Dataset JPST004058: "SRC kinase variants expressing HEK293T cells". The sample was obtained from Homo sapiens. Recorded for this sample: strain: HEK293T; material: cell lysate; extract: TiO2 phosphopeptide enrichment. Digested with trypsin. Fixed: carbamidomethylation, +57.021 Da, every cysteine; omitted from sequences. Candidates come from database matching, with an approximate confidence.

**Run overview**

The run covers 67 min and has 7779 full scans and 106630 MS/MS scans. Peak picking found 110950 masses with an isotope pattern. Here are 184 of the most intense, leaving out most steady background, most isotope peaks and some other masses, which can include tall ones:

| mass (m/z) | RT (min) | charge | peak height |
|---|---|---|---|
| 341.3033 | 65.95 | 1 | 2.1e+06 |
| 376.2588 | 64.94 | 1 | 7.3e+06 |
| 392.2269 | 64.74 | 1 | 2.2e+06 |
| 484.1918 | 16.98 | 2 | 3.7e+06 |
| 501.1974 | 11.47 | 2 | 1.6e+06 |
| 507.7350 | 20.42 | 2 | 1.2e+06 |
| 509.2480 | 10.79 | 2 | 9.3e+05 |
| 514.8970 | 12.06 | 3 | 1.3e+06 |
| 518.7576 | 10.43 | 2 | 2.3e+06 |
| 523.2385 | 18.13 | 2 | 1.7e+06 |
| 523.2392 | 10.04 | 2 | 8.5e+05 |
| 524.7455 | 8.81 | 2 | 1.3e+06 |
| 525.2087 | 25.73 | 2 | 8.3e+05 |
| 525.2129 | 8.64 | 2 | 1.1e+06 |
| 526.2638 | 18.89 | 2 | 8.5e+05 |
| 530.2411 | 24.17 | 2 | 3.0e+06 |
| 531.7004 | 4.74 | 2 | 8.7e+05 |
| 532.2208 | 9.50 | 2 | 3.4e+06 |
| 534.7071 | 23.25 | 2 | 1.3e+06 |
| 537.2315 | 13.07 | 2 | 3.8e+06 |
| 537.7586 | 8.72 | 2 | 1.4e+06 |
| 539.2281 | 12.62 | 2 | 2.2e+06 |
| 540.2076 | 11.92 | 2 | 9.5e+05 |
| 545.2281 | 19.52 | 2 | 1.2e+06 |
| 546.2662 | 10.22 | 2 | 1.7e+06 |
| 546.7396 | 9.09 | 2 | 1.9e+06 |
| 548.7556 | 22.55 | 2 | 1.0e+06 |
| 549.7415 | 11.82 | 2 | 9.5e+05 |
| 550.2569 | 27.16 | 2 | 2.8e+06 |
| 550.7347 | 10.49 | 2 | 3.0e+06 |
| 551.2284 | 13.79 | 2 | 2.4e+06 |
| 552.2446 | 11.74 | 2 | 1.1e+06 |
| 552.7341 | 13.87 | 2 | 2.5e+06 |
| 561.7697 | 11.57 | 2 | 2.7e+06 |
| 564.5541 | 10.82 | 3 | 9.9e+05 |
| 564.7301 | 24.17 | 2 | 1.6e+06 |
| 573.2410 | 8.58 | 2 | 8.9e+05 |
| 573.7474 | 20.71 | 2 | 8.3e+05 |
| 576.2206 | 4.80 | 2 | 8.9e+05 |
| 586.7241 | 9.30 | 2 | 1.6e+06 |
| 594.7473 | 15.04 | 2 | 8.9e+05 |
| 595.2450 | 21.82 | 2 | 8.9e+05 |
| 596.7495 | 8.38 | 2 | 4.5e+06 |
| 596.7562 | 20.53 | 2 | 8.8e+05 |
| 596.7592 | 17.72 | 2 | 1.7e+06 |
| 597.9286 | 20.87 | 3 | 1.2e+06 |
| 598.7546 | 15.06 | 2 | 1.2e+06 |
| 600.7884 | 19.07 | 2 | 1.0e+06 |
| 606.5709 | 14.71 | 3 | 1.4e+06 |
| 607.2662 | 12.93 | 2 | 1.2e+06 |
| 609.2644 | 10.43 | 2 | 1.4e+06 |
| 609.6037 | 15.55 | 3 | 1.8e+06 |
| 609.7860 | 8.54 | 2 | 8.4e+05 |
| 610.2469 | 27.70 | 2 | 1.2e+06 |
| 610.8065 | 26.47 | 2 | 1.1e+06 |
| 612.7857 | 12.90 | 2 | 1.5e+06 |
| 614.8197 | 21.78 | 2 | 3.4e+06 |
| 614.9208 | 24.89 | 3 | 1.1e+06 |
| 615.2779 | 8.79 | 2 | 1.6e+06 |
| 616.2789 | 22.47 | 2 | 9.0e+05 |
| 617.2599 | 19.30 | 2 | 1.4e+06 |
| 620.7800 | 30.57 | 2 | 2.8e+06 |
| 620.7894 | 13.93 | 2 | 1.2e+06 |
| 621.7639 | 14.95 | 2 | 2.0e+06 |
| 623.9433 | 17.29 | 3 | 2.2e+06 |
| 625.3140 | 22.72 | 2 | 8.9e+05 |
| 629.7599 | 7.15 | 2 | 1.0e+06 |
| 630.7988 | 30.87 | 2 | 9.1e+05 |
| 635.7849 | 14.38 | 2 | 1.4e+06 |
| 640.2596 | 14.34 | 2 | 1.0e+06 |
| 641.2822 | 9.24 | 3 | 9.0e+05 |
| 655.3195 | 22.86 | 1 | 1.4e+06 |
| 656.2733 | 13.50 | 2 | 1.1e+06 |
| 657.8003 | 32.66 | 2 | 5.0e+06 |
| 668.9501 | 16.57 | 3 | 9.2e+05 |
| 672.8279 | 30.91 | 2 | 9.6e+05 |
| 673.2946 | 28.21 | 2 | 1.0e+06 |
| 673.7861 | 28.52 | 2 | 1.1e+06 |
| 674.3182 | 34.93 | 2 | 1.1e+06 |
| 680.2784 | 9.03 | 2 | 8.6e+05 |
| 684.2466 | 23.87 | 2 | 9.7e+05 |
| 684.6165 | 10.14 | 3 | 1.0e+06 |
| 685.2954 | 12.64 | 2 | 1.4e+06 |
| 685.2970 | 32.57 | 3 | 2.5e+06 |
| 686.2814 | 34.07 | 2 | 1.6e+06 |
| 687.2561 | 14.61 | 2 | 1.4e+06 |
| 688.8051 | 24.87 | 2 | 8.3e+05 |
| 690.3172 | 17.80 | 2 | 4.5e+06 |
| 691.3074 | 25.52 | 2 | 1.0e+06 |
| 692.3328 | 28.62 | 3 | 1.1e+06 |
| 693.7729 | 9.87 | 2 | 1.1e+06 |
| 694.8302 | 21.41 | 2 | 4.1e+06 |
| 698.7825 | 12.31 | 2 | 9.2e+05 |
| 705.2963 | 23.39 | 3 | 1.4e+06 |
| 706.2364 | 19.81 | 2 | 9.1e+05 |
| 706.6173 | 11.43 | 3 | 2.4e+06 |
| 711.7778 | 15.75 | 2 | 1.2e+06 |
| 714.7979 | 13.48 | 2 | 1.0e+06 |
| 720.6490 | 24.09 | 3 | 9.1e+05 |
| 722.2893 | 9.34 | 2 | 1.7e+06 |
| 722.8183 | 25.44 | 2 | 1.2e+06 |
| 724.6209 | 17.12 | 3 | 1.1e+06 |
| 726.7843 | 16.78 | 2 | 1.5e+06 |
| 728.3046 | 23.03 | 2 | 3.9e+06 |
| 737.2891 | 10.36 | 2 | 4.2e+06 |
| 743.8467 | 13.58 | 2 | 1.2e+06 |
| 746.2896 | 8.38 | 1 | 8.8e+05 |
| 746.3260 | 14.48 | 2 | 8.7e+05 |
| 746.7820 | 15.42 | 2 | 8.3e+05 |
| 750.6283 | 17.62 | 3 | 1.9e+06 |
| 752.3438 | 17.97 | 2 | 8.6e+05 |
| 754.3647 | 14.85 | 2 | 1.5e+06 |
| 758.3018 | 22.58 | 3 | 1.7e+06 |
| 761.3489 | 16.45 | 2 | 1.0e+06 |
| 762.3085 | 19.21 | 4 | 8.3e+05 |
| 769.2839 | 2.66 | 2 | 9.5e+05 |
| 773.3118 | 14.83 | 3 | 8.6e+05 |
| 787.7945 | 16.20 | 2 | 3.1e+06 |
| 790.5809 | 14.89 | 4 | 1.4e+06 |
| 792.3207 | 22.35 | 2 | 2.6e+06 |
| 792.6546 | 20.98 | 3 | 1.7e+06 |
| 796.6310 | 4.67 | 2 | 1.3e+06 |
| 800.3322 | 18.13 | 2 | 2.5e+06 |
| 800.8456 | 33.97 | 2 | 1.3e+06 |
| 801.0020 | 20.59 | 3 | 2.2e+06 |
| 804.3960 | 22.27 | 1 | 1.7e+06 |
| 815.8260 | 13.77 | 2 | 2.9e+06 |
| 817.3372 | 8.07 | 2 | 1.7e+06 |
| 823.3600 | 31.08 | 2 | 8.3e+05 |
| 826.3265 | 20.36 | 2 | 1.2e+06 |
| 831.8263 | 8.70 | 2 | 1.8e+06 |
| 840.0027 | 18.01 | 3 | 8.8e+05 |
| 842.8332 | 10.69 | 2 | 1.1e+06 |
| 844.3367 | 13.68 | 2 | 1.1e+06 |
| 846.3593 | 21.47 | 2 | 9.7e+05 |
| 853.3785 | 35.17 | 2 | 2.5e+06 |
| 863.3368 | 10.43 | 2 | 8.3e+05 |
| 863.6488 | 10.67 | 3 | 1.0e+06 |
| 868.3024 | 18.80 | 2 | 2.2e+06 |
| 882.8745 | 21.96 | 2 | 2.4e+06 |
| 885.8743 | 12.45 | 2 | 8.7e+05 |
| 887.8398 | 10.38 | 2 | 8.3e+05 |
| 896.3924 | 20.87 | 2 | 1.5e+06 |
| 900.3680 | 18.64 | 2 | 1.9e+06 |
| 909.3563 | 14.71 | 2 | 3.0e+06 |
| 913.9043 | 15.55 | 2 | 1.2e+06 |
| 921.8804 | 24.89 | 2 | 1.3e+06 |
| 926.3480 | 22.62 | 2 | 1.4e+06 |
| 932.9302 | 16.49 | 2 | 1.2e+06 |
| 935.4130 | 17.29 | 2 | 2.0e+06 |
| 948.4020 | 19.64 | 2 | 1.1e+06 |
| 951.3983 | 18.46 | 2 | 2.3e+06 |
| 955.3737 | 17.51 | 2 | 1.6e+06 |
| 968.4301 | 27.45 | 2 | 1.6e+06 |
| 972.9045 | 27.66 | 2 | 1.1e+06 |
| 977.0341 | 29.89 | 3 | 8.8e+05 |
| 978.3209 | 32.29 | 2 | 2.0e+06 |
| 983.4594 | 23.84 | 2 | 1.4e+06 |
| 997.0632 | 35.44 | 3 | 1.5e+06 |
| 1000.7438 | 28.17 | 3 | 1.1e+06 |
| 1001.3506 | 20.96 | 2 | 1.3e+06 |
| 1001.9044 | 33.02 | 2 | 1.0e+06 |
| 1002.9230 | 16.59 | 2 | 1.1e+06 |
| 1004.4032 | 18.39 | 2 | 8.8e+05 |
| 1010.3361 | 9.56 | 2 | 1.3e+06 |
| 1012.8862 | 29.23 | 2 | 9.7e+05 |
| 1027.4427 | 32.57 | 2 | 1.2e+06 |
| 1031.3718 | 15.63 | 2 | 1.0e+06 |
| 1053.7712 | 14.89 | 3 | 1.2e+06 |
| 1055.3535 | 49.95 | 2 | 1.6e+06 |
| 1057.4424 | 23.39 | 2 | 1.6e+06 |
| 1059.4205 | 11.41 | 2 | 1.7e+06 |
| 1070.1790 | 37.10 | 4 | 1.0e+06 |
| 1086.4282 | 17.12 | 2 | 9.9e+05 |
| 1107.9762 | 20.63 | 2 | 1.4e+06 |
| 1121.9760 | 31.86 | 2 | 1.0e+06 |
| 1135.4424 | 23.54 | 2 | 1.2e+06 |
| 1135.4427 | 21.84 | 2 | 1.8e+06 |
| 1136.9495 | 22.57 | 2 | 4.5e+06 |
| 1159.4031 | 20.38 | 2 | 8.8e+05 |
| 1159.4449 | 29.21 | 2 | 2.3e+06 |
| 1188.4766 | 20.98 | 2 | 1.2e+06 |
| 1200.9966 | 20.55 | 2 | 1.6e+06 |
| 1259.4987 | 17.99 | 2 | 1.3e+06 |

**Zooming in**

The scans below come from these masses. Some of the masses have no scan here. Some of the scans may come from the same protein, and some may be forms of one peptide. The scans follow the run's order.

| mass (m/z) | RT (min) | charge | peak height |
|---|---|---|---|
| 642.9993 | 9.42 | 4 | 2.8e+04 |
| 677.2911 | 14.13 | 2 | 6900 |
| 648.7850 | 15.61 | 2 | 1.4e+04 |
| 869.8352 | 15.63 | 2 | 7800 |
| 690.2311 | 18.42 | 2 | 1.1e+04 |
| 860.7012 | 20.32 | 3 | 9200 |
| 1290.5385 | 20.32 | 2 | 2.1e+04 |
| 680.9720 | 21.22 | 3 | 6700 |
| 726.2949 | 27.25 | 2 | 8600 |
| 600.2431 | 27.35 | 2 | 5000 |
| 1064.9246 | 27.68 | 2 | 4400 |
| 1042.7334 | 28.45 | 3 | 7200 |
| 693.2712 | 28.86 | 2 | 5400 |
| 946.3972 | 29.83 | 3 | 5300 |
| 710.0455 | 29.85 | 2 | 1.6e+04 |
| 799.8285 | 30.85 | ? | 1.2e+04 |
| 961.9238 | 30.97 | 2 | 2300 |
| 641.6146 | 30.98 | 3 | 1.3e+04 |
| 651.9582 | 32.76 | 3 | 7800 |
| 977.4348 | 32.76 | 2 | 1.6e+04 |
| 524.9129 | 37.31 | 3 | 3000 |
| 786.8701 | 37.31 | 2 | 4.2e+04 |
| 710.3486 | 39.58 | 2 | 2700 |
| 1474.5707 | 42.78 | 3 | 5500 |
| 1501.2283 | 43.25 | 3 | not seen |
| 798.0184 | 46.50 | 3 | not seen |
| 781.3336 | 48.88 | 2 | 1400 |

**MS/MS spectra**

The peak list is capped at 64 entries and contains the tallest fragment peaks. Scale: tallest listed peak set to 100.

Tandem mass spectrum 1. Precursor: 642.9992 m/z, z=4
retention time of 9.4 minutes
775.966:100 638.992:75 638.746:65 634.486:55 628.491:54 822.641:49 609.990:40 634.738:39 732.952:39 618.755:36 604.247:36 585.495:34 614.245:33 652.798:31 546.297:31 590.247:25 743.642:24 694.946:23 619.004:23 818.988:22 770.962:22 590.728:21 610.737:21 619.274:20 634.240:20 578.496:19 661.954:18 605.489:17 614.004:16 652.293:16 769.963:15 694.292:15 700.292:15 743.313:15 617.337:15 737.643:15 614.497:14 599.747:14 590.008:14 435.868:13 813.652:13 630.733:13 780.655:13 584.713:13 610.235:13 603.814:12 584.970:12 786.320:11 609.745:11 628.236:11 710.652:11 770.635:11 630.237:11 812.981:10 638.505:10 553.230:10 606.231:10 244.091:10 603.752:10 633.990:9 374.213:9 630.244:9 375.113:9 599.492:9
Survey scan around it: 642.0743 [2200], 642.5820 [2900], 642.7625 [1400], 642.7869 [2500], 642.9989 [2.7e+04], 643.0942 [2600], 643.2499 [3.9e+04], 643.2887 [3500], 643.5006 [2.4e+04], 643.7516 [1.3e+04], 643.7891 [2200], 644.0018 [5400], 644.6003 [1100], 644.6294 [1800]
Leading candidate: NEEDEGHSNSS[Phospho]PRHS[Phospho]EAATAQR
Probability: 40%
Other candidates: NEEDEGHS[Phospho]NSS[Phospho]PRHSEAATAQR - 10%; NEEDEGHS[Phospho]NSSPRHS[Phospho]EAATAQR - 10%; NEEDEGHSNS[Phospho]S[Phospho]PRHSEAATAQR - 10%
Protein: Heterogeneous nuclear ribonucleoprotein D0 (HNRNPD, Q14103), if the peptide is right
Assigned peaks, assuming the first: 244.091 b2; 374.213 y3; 546.297 y5; 584.713 b11-H3PO4²⁺; 617.337 y6; 638.746 prec-NH3⁴⁺; 638.992 prec-NH3⁴⁺ isotope; 652.293 y11²⁺; 732.952 y19³⁺; 775.966 y20³⁺; 818.988 y21³⁺

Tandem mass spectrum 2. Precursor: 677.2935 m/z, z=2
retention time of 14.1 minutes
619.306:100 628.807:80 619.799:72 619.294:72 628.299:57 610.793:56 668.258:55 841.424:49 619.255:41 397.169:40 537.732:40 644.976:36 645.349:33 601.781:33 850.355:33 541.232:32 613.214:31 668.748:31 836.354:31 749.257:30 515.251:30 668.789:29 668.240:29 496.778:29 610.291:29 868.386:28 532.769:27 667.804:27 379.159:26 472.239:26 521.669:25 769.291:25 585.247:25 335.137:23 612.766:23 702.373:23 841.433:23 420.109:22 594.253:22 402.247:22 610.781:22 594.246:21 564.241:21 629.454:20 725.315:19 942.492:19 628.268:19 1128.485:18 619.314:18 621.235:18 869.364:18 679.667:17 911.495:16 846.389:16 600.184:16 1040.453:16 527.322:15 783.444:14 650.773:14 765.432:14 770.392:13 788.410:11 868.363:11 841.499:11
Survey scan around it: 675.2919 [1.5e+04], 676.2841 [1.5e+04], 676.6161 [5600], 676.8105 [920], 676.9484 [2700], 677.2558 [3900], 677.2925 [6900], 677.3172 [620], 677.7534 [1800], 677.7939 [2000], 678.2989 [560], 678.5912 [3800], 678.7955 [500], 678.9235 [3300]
Leading candidate: EPSTAS[Phospho]GGGQLNR
Probability: 99%
Protein: RAB11-binding protein RELCH (RELCH, Q9P260)
Assigned peaks: 397.169 b4-H2O; 402.247 y3; 515.251 y11-H3PO4²⁺; 564.241 y11²⁺; 612.766 y12²⁺; 628.299 prec-H3PO4²⁺; 668.789 prec-NH3²⁺; 749.257 b8-H2O; 770.392 y8-H3PO4; 841.424 y9-H3PO4; 850.355 y8-H2O; 868.363 y8; 942.492 y10-H3PO4; 1040.453 y10

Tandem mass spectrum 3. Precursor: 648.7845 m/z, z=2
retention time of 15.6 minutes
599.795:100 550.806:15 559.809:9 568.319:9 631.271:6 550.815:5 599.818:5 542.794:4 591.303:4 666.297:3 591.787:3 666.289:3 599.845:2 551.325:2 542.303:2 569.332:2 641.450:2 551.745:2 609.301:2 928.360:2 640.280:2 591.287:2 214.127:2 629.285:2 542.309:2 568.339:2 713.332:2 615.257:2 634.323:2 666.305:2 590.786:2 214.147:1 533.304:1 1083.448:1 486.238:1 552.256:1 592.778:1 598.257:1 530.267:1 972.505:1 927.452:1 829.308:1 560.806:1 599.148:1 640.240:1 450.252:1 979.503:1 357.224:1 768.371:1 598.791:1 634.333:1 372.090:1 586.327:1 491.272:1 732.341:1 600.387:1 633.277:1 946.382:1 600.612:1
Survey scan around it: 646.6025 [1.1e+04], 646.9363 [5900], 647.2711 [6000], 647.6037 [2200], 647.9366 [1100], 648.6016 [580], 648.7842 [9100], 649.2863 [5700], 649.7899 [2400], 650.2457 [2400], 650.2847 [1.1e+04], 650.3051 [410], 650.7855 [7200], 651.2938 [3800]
Leading candidate: RGHVT[Phospho]PNLS[Phospho]R
Probability: 99%
Protein: Protein Aster-A (GRAMD1A, Q96CP6)
Assigned peaks: 214.127 b2; 357.224 y3-H3PO4; 450.252 b4; 533.304 b5-H3PO4; 568.319 y5-H3PO4; 599.795 prec-H3PO4²⁺; 631.271 b5; 640.280 prec-NH3²⁺; 666.297 y5; 829.308 y6-H2O; 928.360 y7-H2O; 946.382 y7; 1083.448 y8

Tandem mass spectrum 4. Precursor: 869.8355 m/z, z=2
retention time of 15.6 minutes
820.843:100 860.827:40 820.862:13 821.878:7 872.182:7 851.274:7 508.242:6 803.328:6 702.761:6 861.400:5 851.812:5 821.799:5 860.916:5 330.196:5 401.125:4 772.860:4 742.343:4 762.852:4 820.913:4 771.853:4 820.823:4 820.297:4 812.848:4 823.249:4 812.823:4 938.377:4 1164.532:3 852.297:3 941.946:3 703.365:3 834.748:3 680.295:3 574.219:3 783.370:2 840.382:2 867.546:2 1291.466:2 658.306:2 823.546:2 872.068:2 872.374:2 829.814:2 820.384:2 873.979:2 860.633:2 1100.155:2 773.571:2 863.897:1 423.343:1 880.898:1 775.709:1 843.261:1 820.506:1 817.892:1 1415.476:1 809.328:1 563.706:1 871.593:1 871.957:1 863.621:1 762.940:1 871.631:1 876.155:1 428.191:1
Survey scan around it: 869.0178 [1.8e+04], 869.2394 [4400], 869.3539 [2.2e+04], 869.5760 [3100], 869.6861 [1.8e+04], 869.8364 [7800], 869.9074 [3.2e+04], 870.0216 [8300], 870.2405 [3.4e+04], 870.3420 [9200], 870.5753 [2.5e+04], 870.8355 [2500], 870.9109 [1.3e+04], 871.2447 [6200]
Leading candidate: ERAS[Phospho]REES[Phospho]WESGR
Probability: 45%
Other candidates: ERAS[Phospho]REESWES[Phospho]GR - 40%
Protein: Putative RNA-binding protein Luc7-like 1 (LUC7L, Q9NQ29)
Assigned peaks, assuming the first: 680.295 b5; 809.328 b6; 820.843 prec-H3PO4²⁺; 840.382 b7-H3PO4; 860.827 prec-H2O²⁺; 938.377 b7; 1291.466 b9

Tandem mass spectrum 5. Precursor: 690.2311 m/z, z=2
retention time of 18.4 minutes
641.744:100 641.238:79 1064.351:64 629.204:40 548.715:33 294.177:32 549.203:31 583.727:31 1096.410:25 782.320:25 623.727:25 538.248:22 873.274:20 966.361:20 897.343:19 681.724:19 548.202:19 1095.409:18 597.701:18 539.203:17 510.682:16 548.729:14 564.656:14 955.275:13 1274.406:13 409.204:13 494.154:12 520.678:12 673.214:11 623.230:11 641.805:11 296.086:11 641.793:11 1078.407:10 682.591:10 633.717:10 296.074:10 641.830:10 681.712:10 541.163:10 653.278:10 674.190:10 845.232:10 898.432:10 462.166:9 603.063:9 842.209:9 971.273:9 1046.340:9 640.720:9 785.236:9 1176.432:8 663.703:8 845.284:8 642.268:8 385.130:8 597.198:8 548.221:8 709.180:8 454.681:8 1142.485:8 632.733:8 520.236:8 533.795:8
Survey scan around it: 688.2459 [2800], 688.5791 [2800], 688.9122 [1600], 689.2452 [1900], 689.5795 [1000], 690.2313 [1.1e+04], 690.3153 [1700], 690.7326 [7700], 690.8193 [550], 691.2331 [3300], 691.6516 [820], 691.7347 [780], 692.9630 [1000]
Leading candidate: DAES[Phospho]DEDEDFK
Probability: 99%
Protein: Septin-2 (SEPTIN2, Q15019)
Assigned peaks: 294.177 y2; 385.130 b4-H3PO4; 409.204 y3; 520.236 y4-H2O; 538.248 y4; 548.202 y9-H3PO4²⁺; 583.727 y10-H3PO4²⁺; 597.198 y9²⁺; 629.204 b6-H3PO4; 641.238 prec-H3PO4²⁺; 641.744 prec-H3PO4²⁺ isotope; 653.278 y5; 681.712 prec-NH3²⁺; 709.180 b6-H2O; 782.320 y6; 842.209 b7; 873.274 b8-H3PO4; 897.343 y7; 966.361 y8-H3PO4; 1046.340 y8-H2O; 1064.351 y8; 1095.409 y9-H3PO4

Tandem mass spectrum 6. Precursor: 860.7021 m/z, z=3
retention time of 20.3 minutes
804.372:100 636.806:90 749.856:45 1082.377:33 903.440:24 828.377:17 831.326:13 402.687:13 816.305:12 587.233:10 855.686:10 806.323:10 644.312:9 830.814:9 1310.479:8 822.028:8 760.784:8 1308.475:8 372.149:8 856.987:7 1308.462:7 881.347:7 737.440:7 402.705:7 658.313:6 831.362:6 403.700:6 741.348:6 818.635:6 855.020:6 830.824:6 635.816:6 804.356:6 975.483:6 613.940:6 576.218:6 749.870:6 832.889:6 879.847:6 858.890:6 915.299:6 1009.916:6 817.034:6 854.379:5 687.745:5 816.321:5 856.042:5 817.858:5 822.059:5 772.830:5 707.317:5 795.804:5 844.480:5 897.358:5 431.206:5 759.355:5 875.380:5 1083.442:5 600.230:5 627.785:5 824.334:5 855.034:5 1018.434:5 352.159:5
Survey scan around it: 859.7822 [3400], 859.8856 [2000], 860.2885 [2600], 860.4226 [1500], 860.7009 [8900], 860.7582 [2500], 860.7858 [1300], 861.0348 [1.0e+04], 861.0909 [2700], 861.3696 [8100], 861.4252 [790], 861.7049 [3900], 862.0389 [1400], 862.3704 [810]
Leading candidate: QENSSNSS[Phospho]PAPEPNSAVPSDGTEAK
Probability: 40%
Other candidates: QENS[Phospho]SNSSPAPEPNSAVPSDGTEAK - 20%; QENSSNS[Phospho]SPAPEPNSAVPSDGTEAK - 20%; QENSS[Phospho]NSSPAPEPNSAVPSDGTEAK - 10%
Protein: B-cell CLL/lymphoma 7 protein family member A (BCL7A, Q4VC05)
Assigned peaks, assuming the first: 372.149 b3; 402.687 y8²⁺; 431.206 y4-NH3; 587.233 int(PSDGTE); 636.806 y13²⁺; 707.317 y7; 741.348 y15-NH3²⁺; 749.856 y15²⁺; 804.372 y8; 816.305 b8-H3PO4; 855.020 prec-NH3³⁺; 903.440 y9; 1082.377 b10; 1308.475 b12

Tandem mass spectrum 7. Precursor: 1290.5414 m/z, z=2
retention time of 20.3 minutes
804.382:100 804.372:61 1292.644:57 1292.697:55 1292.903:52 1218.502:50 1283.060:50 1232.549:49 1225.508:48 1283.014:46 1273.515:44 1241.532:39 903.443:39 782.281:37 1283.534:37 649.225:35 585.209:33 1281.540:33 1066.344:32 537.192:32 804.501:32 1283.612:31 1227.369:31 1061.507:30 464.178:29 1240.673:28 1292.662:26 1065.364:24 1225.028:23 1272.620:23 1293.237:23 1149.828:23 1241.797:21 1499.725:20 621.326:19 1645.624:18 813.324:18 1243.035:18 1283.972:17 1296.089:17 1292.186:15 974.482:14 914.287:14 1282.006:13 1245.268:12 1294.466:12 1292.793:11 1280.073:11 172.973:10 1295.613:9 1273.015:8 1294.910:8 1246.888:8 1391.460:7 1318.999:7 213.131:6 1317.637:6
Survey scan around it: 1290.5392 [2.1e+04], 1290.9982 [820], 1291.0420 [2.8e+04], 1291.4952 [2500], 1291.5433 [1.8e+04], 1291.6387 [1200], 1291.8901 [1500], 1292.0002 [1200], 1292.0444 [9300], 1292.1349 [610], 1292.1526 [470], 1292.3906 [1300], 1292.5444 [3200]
Leading candidate: QENSSNSS[Phospho]PAPEPNSAVPSDGTEAK
Probability: 40%
Other candidates: QENSSNS[Phospho]SPAPEPNSAVPSDGTEAK - 20%; QENS[Phospho]SNSSPAPEPNSAVPSDGTEAK - 15%; QENSS[Phospho]NSSPAPEPNSAVPSDGTEAK - 15%
Protein: B-cell CLL/lymphoma 7 protein family member A (BCL7A, Q4VC05)
Assigned peaks, assuming the first: 804.372 y8; 903.443 y9; 914.287 b8; 974.482 y10; 1061.507 y11; 1065.364 b10-NH3; 1241.532 prec-H3PO4²⁺; 1272.620 y13; 1281.540 prec-H2O²⁺; 1282.006 prec-NH3²⁺

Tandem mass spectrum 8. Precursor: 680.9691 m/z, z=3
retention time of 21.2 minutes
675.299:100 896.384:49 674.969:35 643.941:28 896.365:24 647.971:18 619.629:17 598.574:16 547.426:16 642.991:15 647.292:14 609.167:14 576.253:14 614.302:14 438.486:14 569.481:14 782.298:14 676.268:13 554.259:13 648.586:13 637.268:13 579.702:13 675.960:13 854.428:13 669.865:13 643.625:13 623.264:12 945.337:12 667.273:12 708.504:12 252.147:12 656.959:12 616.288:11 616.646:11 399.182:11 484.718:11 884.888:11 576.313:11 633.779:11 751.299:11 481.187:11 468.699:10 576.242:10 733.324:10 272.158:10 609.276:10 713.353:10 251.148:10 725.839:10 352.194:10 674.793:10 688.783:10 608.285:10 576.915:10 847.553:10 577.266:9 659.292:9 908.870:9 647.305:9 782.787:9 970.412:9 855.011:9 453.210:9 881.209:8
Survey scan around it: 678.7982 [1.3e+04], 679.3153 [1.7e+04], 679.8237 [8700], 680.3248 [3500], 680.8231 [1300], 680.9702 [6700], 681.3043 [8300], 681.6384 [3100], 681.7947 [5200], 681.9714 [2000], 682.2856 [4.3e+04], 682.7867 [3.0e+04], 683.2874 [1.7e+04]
Leading candidate: IHTGEKPY[Phospho]VCTVPGCDK
Probability: 90%
Protein: Zinc finger protein 143 (ZNF143, P52747)
Assigned peaks: 251.148 b2; 352.194 b3; 468.699 y8²⁺; 576.242 y5; 733.324 b12²⁺

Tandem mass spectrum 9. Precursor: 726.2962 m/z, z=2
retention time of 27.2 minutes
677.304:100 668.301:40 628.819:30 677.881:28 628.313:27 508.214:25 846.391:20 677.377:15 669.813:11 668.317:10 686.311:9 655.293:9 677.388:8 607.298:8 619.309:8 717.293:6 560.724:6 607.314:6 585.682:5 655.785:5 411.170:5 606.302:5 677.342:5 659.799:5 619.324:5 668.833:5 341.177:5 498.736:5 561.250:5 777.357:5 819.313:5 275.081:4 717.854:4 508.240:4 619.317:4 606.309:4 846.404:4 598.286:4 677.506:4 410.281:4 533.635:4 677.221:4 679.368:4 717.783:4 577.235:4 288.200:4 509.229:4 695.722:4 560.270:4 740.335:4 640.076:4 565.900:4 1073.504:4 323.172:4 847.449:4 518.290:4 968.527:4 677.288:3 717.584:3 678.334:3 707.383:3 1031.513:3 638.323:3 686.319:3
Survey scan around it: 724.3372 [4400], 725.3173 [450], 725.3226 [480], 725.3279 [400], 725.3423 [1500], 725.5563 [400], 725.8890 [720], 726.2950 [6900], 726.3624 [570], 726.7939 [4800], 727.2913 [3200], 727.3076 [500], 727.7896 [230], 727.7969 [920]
Leading candidate: RGPSFMTS[Phospho]PS[Phospho]PK
Probability: 85%
Protein: Claspin (CLSPN, Q9HAW4)
Assigned peaks: 411.170 y3; 508.214 y4; 577.235 y5-H3PO4; 677.304 prec-H3PO4²⁺; 717.293 prec-H2O²⁺; 717.783 prec-NH3²⁺; 777.357 b7; 846.391 b8-H3PO4

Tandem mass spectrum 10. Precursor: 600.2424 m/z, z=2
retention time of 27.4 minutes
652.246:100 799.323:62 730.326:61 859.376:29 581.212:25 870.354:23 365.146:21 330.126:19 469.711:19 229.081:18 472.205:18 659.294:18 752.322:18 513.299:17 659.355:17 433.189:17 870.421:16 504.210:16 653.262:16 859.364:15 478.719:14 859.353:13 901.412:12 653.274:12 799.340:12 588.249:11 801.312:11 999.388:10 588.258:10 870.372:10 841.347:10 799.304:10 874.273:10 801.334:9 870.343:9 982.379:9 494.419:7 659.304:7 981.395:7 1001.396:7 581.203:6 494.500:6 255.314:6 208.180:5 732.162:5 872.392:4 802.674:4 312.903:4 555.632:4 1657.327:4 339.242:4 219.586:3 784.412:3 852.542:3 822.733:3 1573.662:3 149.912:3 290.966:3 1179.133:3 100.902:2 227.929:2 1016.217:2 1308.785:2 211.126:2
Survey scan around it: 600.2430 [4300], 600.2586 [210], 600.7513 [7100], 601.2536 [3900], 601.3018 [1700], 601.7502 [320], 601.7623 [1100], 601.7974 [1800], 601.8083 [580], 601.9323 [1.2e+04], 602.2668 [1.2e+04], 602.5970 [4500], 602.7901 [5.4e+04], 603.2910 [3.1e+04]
Leading candidate: EAEAFAY[Phospho]YR
Probability: 50%
Other candidates: EAEAFAYY[Phospho]R - 45%
Protein: MAX gene-associated protein (MGA, Q8IWI9)
Assigned peaks, assuming the first: 330.126 b3; 581.212 y3; 652.246 y4; 799.323 y5; 870.354 y6; 981.395 y7-H2O; 982.379 y7-NH3; 999.388 y7

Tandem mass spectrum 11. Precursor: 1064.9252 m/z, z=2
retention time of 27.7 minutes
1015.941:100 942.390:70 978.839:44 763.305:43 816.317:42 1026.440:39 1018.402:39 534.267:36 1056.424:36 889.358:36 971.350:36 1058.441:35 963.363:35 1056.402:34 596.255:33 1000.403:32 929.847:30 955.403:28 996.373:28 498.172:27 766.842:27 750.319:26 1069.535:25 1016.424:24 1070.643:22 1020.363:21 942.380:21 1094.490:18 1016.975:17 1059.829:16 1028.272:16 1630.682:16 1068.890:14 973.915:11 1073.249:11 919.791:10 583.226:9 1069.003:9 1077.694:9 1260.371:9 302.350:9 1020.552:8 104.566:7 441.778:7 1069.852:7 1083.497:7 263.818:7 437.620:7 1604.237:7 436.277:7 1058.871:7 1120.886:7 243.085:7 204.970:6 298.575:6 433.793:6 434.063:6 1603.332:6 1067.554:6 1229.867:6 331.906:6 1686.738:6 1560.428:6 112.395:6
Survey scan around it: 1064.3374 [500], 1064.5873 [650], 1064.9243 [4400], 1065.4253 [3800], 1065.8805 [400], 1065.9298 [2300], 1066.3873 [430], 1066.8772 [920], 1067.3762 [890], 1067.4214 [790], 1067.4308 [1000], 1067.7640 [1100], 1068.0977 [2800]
Leading candidate: MGYFPT[Phospho]EEKSETDENSGK
Probability: 45%
Other candidates: MGYFPTEEKS[Phospho]ETDENSGK - 40%; MGYFPTEEKSETDENS[Phospho]GK - 5%
Protein: Claspin (CLSPN, Q9HAW4)
Assigned peaks, assuming the first: 596.255 b5; 750.319 y7; 766.842 y14-H3PO4²⁺; 889.358 y15²⁺; 963.363 b16²⁺; 1015.941 prec-H3PO4²⁺; 1056.402 prec-NH3²⁺; 1094.490 y10

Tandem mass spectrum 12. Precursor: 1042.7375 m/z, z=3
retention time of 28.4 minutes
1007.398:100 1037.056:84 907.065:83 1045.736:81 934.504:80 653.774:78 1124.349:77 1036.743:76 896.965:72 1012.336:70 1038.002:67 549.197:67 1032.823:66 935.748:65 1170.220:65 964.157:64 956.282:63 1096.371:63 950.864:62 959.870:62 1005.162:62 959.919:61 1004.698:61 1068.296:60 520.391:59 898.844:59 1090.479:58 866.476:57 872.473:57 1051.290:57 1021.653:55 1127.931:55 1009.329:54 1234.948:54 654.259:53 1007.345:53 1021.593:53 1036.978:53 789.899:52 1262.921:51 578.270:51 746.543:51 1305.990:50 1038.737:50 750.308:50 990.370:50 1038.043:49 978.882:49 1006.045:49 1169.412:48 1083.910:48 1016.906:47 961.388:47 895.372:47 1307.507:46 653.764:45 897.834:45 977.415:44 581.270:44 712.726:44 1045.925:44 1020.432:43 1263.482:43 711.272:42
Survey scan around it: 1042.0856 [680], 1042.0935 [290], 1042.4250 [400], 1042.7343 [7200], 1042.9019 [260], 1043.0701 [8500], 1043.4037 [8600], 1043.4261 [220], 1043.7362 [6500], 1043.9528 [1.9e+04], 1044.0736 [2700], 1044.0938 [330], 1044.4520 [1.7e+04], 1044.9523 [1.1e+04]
Leading candidate: GDSGVDTQNSEGNADEEDPLGPNCY[Phospho]YDK
Probability: 30%
Other candidates: GDSGVDTQNSEGNADEEDPLGPNCYY[Phospho]DK - 30%
Protein: Protein LSM14 homolog A (LSM14A, Q8ND56), if the peptide is right
Assigned peaks, assuming the first: 653.764 y10²⁺; 711.272 y11²⁺; 897.834 y14²⁺; 961.388 b10; 990.370 y16²⁺; 1036.743 prec-H2O³⁺; 1037.056 prec-NH3³⁺; 1096.371 y8

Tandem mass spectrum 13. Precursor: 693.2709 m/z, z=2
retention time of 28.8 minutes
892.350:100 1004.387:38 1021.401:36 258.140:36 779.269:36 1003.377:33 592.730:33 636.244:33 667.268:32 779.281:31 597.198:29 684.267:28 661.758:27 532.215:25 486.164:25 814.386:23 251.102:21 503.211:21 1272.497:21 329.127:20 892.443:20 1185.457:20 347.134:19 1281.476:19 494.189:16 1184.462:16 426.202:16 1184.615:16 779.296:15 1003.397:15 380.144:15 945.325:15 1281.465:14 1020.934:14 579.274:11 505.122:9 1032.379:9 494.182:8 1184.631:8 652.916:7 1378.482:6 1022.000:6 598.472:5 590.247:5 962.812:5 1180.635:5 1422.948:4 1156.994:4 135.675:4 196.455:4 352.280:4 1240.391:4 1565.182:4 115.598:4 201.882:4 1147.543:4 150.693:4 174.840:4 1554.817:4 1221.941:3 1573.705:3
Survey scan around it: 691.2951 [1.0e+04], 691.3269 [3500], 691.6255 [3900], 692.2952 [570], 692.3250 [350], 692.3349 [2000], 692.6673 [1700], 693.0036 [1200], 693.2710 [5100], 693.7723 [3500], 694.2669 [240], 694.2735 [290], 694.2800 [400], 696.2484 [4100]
Leading candidate: NSYEIEY[Phospho]MEK
Probability: 99%
Protein: Transforming acidic coiled-coil-containing protein 2 (TACC2, O95359)
Assigned peaks: 251.102 int(SY); 258.140 y2-H2O; 347.134 b3-H2O; 380.144 int(SYE); 486.164 int(IEY[Phospho]); 494.189 b4; 590.247 b5-NH3; 592.730 y8²⁺; 636.244 y9²⁺; 684.267 prec-H2O²⁺; 779.269 y5; 892.350 y6; 1003.377 y7-H2O; 1004.387 y7-NH3; 1021.401 y7; 1184.462 y8; 1185.457 y8 isotope

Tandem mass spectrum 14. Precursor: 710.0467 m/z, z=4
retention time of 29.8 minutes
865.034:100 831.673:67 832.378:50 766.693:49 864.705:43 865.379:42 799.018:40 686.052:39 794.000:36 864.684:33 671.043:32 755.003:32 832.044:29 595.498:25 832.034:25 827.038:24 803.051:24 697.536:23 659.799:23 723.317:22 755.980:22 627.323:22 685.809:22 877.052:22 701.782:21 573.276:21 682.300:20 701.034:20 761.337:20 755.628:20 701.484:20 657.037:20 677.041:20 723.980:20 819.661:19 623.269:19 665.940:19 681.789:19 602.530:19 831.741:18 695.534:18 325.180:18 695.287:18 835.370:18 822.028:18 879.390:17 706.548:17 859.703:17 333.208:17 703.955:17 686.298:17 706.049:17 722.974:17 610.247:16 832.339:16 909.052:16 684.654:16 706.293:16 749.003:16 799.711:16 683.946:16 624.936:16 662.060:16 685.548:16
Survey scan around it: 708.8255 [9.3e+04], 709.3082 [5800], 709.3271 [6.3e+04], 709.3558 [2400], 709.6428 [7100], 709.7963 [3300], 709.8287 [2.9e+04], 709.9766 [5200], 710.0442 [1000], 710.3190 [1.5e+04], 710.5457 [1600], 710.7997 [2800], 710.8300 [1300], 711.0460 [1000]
Leading candidate: NMVDLVNTHHLHS[Phospho]S[Phospho]SDDEDDRLK
Probability: 15%
Other candidates: NMVDLVNTHHLHS[Phospho]SS[Phospho]DDEDDRLK - 15%; NMVDLVNTHHLHSS[Phospho]S[Phospho]DDEDDRLK - 10%; NMVDLVNT[Phospho]HHLHS[Phospho]SSDDEDDRLK - 10%
Protein: Serine/threonine-protein phosphatase 6 regulatory subunit 1 (PPP6R1, Q9UPN7), if the peptide is right
Assigned peaks, assuming the first: 573.276 b5; 685.548 prec-H3PO4⁴⁺; 755.628 y18³⁺; 831.673 y20³⁺; 864.705 y21³⁺; 865.034 y21³⁺ isotope

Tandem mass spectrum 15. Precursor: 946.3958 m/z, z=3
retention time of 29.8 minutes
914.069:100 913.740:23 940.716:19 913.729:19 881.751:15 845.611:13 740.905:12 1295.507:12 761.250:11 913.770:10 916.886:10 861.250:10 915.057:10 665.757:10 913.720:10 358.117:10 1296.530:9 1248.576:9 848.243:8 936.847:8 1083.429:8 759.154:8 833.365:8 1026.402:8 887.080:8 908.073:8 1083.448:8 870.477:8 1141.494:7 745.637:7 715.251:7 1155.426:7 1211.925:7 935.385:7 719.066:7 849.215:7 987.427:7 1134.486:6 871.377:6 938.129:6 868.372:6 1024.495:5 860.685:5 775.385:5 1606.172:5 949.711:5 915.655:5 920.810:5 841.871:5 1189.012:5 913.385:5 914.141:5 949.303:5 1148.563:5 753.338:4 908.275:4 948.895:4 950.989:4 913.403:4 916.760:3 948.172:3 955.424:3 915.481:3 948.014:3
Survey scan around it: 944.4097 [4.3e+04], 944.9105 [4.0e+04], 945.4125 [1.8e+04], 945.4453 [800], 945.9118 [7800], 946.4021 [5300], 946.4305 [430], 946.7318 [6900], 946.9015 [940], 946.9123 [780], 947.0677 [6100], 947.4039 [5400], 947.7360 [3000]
Leading candidate: NMVDLVNTHHLHS[Phospho]SS[Phospho]DDEDDRLK
Probability: 40%
Other candidates: NMVDLVNTHHLHSS[Phospho]S[Phospho]DDEDDRLK - 30%; NMVDLVNTHHLHS[Phospho]S[Phospho]SDDEDDRLK - 10%; NMVDLVNT[Phospho]HHLHSSS[Phospho]DDEDDRLK - 5%
Protein: Serine/threonine-protein phosphatase 6 regulatory subunit 1 (PPP6R1, Q9UPN7)
Assigned peaks, assuming the first: 775.385 y6; 833.365 b14²⁺; 913.729 prec-H3PO4³⁺; 940.716 prec-NH3³⁺; 987.427 y8-H2O; 1024.495 b9; 1026.402 y16²⁺; 1083.429 y17²⁺; 1155.426 y9-NH3; 1296.530 y21²⁺

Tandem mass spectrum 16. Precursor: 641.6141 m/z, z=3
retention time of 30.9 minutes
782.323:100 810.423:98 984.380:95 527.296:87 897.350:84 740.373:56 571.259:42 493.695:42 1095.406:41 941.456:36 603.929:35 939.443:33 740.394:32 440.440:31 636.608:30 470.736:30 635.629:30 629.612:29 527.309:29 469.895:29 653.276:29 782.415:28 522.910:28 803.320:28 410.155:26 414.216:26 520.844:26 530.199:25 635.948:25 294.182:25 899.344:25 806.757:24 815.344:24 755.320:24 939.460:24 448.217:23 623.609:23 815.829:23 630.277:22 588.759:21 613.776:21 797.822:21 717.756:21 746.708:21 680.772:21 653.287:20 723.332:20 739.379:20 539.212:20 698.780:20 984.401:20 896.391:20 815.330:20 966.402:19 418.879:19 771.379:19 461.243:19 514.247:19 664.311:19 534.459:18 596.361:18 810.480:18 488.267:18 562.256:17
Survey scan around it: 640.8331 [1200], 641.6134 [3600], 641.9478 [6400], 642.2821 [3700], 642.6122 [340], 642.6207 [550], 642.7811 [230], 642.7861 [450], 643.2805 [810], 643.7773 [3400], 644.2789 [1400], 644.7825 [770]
Against scan 5, this peptide measures about 543.37 Da heavier. Recurring here: scan 5's y2, y5, y6 and y7.
Leading candidate: IYHLPDAESDEDEDFK
Probability: 99%
Protein: Septin-2 (SEPTIN2, Q15019)
Assigned peaks: 294.182 y2; 414.216 b3; 527.296 b4; 562.256 b10-H2O²⁺; 571.259 b10²⁺; 635.948 prec-NH3³⁺; 653.276 y5; 698.780 y12²⁺; 739.379 b6; 755.320 y13²⁺; 782.323 y6; 810.423 b7; 815.330 b14²⁺; 815.829 b14²⁺ isotope; 897.350 y7; 939.460 b8; 984.380 y8; 1095.406 y9-H2O

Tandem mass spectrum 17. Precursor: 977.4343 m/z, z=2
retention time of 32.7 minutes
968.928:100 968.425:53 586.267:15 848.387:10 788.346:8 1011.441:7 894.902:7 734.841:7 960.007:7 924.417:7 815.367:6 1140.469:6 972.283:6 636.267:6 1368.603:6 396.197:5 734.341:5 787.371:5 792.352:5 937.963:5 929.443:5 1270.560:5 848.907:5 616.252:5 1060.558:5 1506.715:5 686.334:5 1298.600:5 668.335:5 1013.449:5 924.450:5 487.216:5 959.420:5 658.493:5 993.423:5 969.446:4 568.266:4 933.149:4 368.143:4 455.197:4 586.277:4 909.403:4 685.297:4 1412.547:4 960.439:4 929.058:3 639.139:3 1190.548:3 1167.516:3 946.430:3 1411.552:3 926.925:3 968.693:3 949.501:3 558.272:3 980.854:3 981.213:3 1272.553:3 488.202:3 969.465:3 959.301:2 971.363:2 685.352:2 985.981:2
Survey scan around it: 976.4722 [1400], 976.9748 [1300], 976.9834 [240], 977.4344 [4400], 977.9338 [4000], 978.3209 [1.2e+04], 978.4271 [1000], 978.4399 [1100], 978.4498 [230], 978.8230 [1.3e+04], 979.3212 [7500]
Leading candidate: EELDVVEESHY[Phospho]IQQR
Probability: 99%
Protein: DNA excision repair protein ERCC-6-like (ERCC6L, Q2NKX8)
Assigned peaks: 568.266 b5-H2O; 586.267 b5; 685.352 b6; 734.341 y11²⁺; 734.841 y11²⁺ isotope; 848.387 y13²⁺; 924.417 y6; 968.425 prec-H2O²⁺; 968.928 prec-NH3²⁺; 993.423 y7-H2O; 1011.441 y7; 1140.469 y8; 1167.516 b10; 1368.603 y10

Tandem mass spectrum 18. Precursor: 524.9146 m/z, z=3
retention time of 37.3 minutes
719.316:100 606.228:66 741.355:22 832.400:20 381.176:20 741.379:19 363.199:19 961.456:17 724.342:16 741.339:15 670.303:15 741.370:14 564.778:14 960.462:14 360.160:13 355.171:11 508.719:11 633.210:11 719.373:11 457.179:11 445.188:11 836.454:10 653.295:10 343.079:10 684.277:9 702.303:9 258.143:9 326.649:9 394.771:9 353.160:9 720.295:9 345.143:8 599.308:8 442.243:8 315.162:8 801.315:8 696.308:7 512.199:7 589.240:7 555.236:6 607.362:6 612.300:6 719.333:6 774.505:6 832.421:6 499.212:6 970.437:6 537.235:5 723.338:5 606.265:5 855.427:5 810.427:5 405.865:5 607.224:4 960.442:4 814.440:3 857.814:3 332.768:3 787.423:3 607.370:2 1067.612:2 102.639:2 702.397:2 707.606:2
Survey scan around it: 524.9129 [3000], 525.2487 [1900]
Leading candidate: ELSDPAGAIIY[Phospho]TSR
Probability: 99%
Protein: Phosphoribosylformylglycinamidine synthase (PFAS, O15067)
Assigned peaks: 360.160 y5²⁺; 363.199 y3; 445.188 b4; 564.778 y10²⁺; 606.228 y4; 670.303 b7; 719.316 y5; 723.338 b8-H2O; 741.339 b8; 832.400 y6; 960.462 y8

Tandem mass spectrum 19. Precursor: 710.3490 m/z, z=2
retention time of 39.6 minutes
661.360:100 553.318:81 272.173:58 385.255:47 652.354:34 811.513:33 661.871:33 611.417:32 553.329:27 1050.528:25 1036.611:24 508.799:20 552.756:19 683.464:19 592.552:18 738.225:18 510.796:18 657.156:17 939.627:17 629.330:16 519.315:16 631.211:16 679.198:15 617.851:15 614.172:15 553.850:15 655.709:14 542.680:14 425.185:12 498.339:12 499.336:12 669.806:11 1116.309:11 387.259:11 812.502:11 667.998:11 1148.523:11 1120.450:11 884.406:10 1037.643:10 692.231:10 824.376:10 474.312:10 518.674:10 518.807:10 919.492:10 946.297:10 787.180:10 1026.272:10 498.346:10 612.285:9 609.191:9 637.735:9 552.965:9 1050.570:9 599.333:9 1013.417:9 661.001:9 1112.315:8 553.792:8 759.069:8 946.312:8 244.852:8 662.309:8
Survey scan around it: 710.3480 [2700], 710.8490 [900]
Leading candidate: SES[Phospho]PQEALLLPR
Probability: 95%
Protein: Sterile alpha motif domain-containing protein 11 (SAMD11, Q96NU1)
Assigned peaks: 272.173 y2; 385.255 y3; 498.339 y4; 518.807 y9²⁺; 553.318 y10-H3PO4²⁺; 609.191 b5; 611.417 y5; 617.851 y11-H3PO4²⁺; 661.360 prec-H3PO4²⁺; 738.225 b6; 811.513 y7; 824.376 b8-H3PO4; 1036.611 y9; 1050.528 b10-H3PO4; 1148.523 b10

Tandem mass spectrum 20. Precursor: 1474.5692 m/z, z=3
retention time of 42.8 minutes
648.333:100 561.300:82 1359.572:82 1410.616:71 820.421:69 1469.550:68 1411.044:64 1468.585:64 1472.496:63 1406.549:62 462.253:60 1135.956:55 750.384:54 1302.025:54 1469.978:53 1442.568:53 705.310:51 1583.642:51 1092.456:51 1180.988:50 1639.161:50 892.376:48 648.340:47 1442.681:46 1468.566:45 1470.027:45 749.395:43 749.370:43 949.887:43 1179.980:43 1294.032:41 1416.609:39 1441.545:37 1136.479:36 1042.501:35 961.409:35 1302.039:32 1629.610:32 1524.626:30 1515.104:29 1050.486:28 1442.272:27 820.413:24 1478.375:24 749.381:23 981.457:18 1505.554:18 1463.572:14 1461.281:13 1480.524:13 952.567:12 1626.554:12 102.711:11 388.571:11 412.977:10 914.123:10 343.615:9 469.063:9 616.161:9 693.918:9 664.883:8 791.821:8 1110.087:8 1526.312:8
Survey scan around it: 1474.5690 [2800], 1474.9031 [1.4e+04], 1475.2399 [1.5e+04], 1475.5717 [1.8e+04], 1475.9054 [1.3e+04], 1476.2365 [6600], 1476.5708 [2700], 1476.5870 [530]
Leading candidate: TQS[Phospho]YPTDWSDDESNNPFSSTDANGDSNPFDDDATSGTEVR
Probability: 20%
Other candidates: T[Phospho]QSYPTDWSDDESNNPFSSTDANGDSNPFDDDATSGTEVR - 15%; TQSYPT[Phospho]DWSDDESNNPFSSTDANGDSNPFDDDATSGTEVR - 5%; TQSY[Phospho]PTDWSDDESNNPFSSTDANGDSNPFDDDATSGTEVR - 5%
Protein: Protein kinase C and casein kinase substrate in neurons protein 2 (PACSIN2, Q9UNF0), if the peptide is right
Assigned peaks, assuming the first: 561.300 y5; 648.333 y6; 705.310 y13²⁺; 749.381 y7; 820.413 y8; 961.409 b8-H3PO4; 1050.486 y10; 1092.456 y21²⁺; 1135.956 y22²⁺; 1468.566 prec-H2O³⁺; 1515.104 y29-NH3²⁺

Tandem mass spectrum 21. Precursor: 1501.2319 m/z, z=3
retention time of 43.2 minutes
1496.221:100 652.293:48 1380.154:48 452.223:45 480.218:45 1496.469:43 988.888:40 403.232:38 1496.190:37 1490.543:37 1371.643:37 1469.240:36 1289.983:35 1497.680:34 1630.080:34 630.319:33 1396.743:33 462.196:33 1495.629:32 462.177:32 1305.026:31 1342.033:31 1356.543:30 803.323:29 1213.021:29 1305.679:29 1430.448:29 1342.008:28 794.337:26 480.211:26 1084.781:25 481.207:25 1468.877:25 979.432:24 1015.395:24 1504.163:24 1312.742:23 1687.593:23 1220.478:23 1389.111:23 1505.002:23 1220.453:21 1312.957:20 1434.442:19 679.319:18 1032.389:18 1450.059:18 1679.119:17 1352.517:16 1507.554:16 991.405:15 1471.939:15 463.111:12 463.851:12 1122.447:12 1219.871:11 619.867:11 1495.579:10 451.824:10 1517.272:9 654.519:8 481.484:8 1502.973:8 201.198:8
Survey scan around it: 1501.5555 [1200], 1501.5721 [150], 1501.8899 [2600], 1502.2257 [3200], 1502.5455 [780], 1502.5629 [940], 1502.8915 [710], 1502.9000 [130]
Leading candidate: TQSYPTDWSDDESNNPFSSTDANGDS[Phospho]NPFDDDATS[Phospho]GTEVR
Probability: 20%
Other candidates: TQSYPTDWS[Phospho]DDESNNPFSSTDANGDSNPFDDDATS[Phospho]GTEVR - 10%; TQSYPTDWSDDESNNPFSSTDANGDSNPFDDDAT[Phospho]S[Phospho]GTEVR - 5%
Protein: Protein kinase C and casein kinase substrate in neurons protein 2 (PACSIN2, Q9UNF0), if the peptide is right
Assigned peaks, assuming the first: 403.232 y3; 462.196 b4-H2O; 480.211 b4; 630.319 y6-H3PO4; 979.432 b8; 1015.395 y9; 1495.579 y27²⁺

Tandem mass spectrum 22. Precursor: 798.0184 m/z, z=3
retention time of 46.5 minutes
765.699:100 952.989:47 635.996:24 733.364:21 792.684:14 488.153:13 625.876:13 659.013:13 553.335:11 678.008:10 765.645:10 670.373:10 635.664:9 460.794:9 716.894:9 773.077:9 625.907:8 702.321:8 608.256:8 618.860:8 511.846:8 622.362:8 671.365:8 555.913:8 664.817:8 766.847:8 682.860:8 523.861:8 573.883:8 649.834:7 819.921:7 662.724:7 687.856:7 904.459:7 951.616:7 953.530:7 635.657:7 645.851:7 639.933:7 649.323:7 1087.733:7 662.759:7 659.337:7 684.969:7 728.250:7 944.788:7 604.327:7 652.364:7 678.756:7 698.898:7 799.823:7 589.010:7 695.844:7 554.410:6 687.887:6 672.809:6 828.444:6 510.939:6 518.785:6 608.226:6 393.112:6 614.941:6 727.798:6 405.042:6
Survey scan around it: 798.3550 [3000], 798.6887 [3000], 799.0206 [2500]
Leading candidate: unknown

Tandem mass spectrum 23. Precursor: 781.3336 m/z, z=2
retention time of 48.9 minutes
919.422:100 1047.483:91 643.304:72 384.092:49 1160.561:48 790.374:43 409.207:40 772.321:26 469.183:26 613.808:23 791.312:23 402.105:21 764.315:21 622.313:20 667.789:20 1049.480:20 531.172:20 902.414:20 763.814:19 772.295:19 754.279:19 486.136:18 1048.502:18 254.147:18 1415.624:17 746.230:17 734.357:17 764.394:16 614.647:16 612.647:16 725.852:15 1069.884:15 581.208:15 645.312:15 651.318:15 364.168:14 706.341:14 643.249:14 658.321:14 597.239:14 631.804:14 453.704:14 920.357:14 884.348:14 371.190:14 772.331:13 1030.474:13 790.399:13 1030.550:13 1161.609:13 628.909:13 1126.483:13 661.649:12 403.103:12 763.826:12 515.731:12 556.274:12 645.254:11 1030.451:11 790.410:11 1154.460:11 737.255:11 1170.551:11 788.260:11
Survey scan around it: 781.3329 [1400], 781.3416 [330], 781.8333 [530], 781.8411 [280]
Leading candidate: Y[Phospho]GTLQEFSFFDK
Probability: 99%
Protein: Paired amphipathic helix protein Sin3b (SIN3B, O75182)
Assigned peaks: 371.190 int(LQE); 384.092 b3-H2O; 402.105 b3; 409.207 y3; 515.731 y8-NH3²⁺; 556.274 y4; 622.313 y10-H2O²⁺; 643.249 b5; 643.304 y5; 754.279 b6-H2O; 772.295 b6; 772.331 prec-H2O²⁺; 790.374 y6; 919.422 y7; 1030.451 y8-NH3; 1047.483 y8; 1160.561 y9

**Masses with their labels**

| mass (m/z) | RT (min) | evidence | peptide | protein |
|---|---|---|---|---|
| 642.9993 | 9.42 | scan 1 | NEEDEGHSNSS[Phospho]PRHS[Phospho]EAATAQR (only a guess) | HNRNPD, if the peptide is right |
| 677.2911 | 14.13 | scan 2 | EPSTAS[Phospho]GGGQLNR | RELCH |
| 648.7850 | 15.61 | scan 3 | RGHVT[Phospho]PNLS[Phospho]R | GRAMD1A |
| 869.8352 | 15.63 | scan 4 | ERAS[Phospho]REES[Phospho]WESGR (site uncertain) | LUC7L |
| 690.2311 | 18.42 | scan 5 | DAES[Phospho]DEDEDFK | SEPTIN2 |
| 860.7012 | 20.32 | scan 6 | QENSSNSS[Phospho]PAPEPNSAVPSDGTEAK (site uncertain) | BCL7A |
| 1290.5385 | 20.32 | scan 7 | QENSSNSS[Phospho]PAPEPNSAVPSDGTEAK (site uncertain) | BCL7A |
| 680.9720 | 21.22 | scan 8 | IHTGEKPY[Phospho]VCTVPGCDK | ZNF143 |
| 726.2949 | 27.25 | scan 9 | RGPSFMTS[Phospho]PS[Phospho]PK | CLSPN |
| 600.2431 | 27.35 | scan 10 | EAEAFAY[Phospho]YR (site uncertain) | MGA |
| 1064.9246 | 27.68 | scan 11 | MGYFPT[Phospho]EEKSETDENSGK (site uncertain) | CLSPN |
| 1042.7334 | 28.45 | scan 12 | GDSGVDTQNSEGNADEEDPLGPNCY[Phospho]YDK (only a guess) | LSM14A, if the peptide is right |
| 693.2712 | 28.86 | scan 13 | NSYEIEY[Phospho]MEK | TACC2 |
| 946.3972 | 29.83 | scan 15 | NMVDLVNTHHLHS[Phospho]SS[Phospho]DDEDDRLK (site uncertain) | PPP6R1 |
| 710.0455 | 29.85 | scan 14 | NMVDLVNTHHLHS[Phospho]S[Phospho]SDDEDDRLK (only a guess) | PPP6R1, if the peptide is right |
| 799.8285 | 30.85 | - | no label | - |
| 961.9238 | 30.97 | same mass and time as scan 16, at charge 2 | IYHLPDAESDEDEDFK | SEPTIN2 |
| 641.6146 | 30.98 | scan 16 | IYHLPDAESDEDEDFK | SEPTIN2 |
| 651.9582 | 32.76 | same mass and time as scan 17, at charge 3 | EELDVVEESHY[Phospho]IQQR | ERCC6L |
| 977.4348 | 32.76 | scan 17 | EELDVVEESHY[Phospho]IQQR | ERCC6L |
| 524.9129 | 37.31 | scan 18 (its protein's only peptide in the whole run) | ELSDPAGAIIY[Phospho]TSR | PFAS (rests on one peptide) |
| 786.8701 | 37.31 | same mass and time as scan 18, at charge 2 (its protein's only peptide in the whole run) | ELSDPAGAIIY[Phospho]TSR | PFAS (rests on one peptide) |
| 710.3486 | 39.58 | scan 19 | SES[Phospho]PQEALLLPR | SAMD11 |
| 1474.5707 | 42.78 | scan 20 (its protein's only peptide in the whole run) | TQS[Phospho]YPTDWSDDESNNPFSSTDANGDSNPFDDDATSGTEVR (only a guess) | PACSIN2, if the peptide is right (rests on one peptide) |
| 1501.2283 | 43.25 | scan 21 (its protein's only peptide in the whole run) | TQSYPTDWSDDESNNPFSSTDANGDS[Phospho]NPFDDDATS[Phospho]GTEVR (only a guess) | PACSIN2, if the peptide is right (rests on one peptide) |
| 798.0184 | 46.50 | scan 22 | no label | - |
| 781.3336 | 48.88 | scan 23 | Y[Phospho]GTLQEFSFFDK | SIN3B |

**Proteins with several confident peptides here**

- Scans 5 and 16: 2 peptides of Septin-2 (SEPTIN2, Q15019). These scans cover residues 210-225 of its 361 residues.
- Scans 9 and 11: 2 peptides of Claspin (CLSPN, Q9HAW4). These scans cover residues 735-752 and 1307-1318 of its 1339 residues.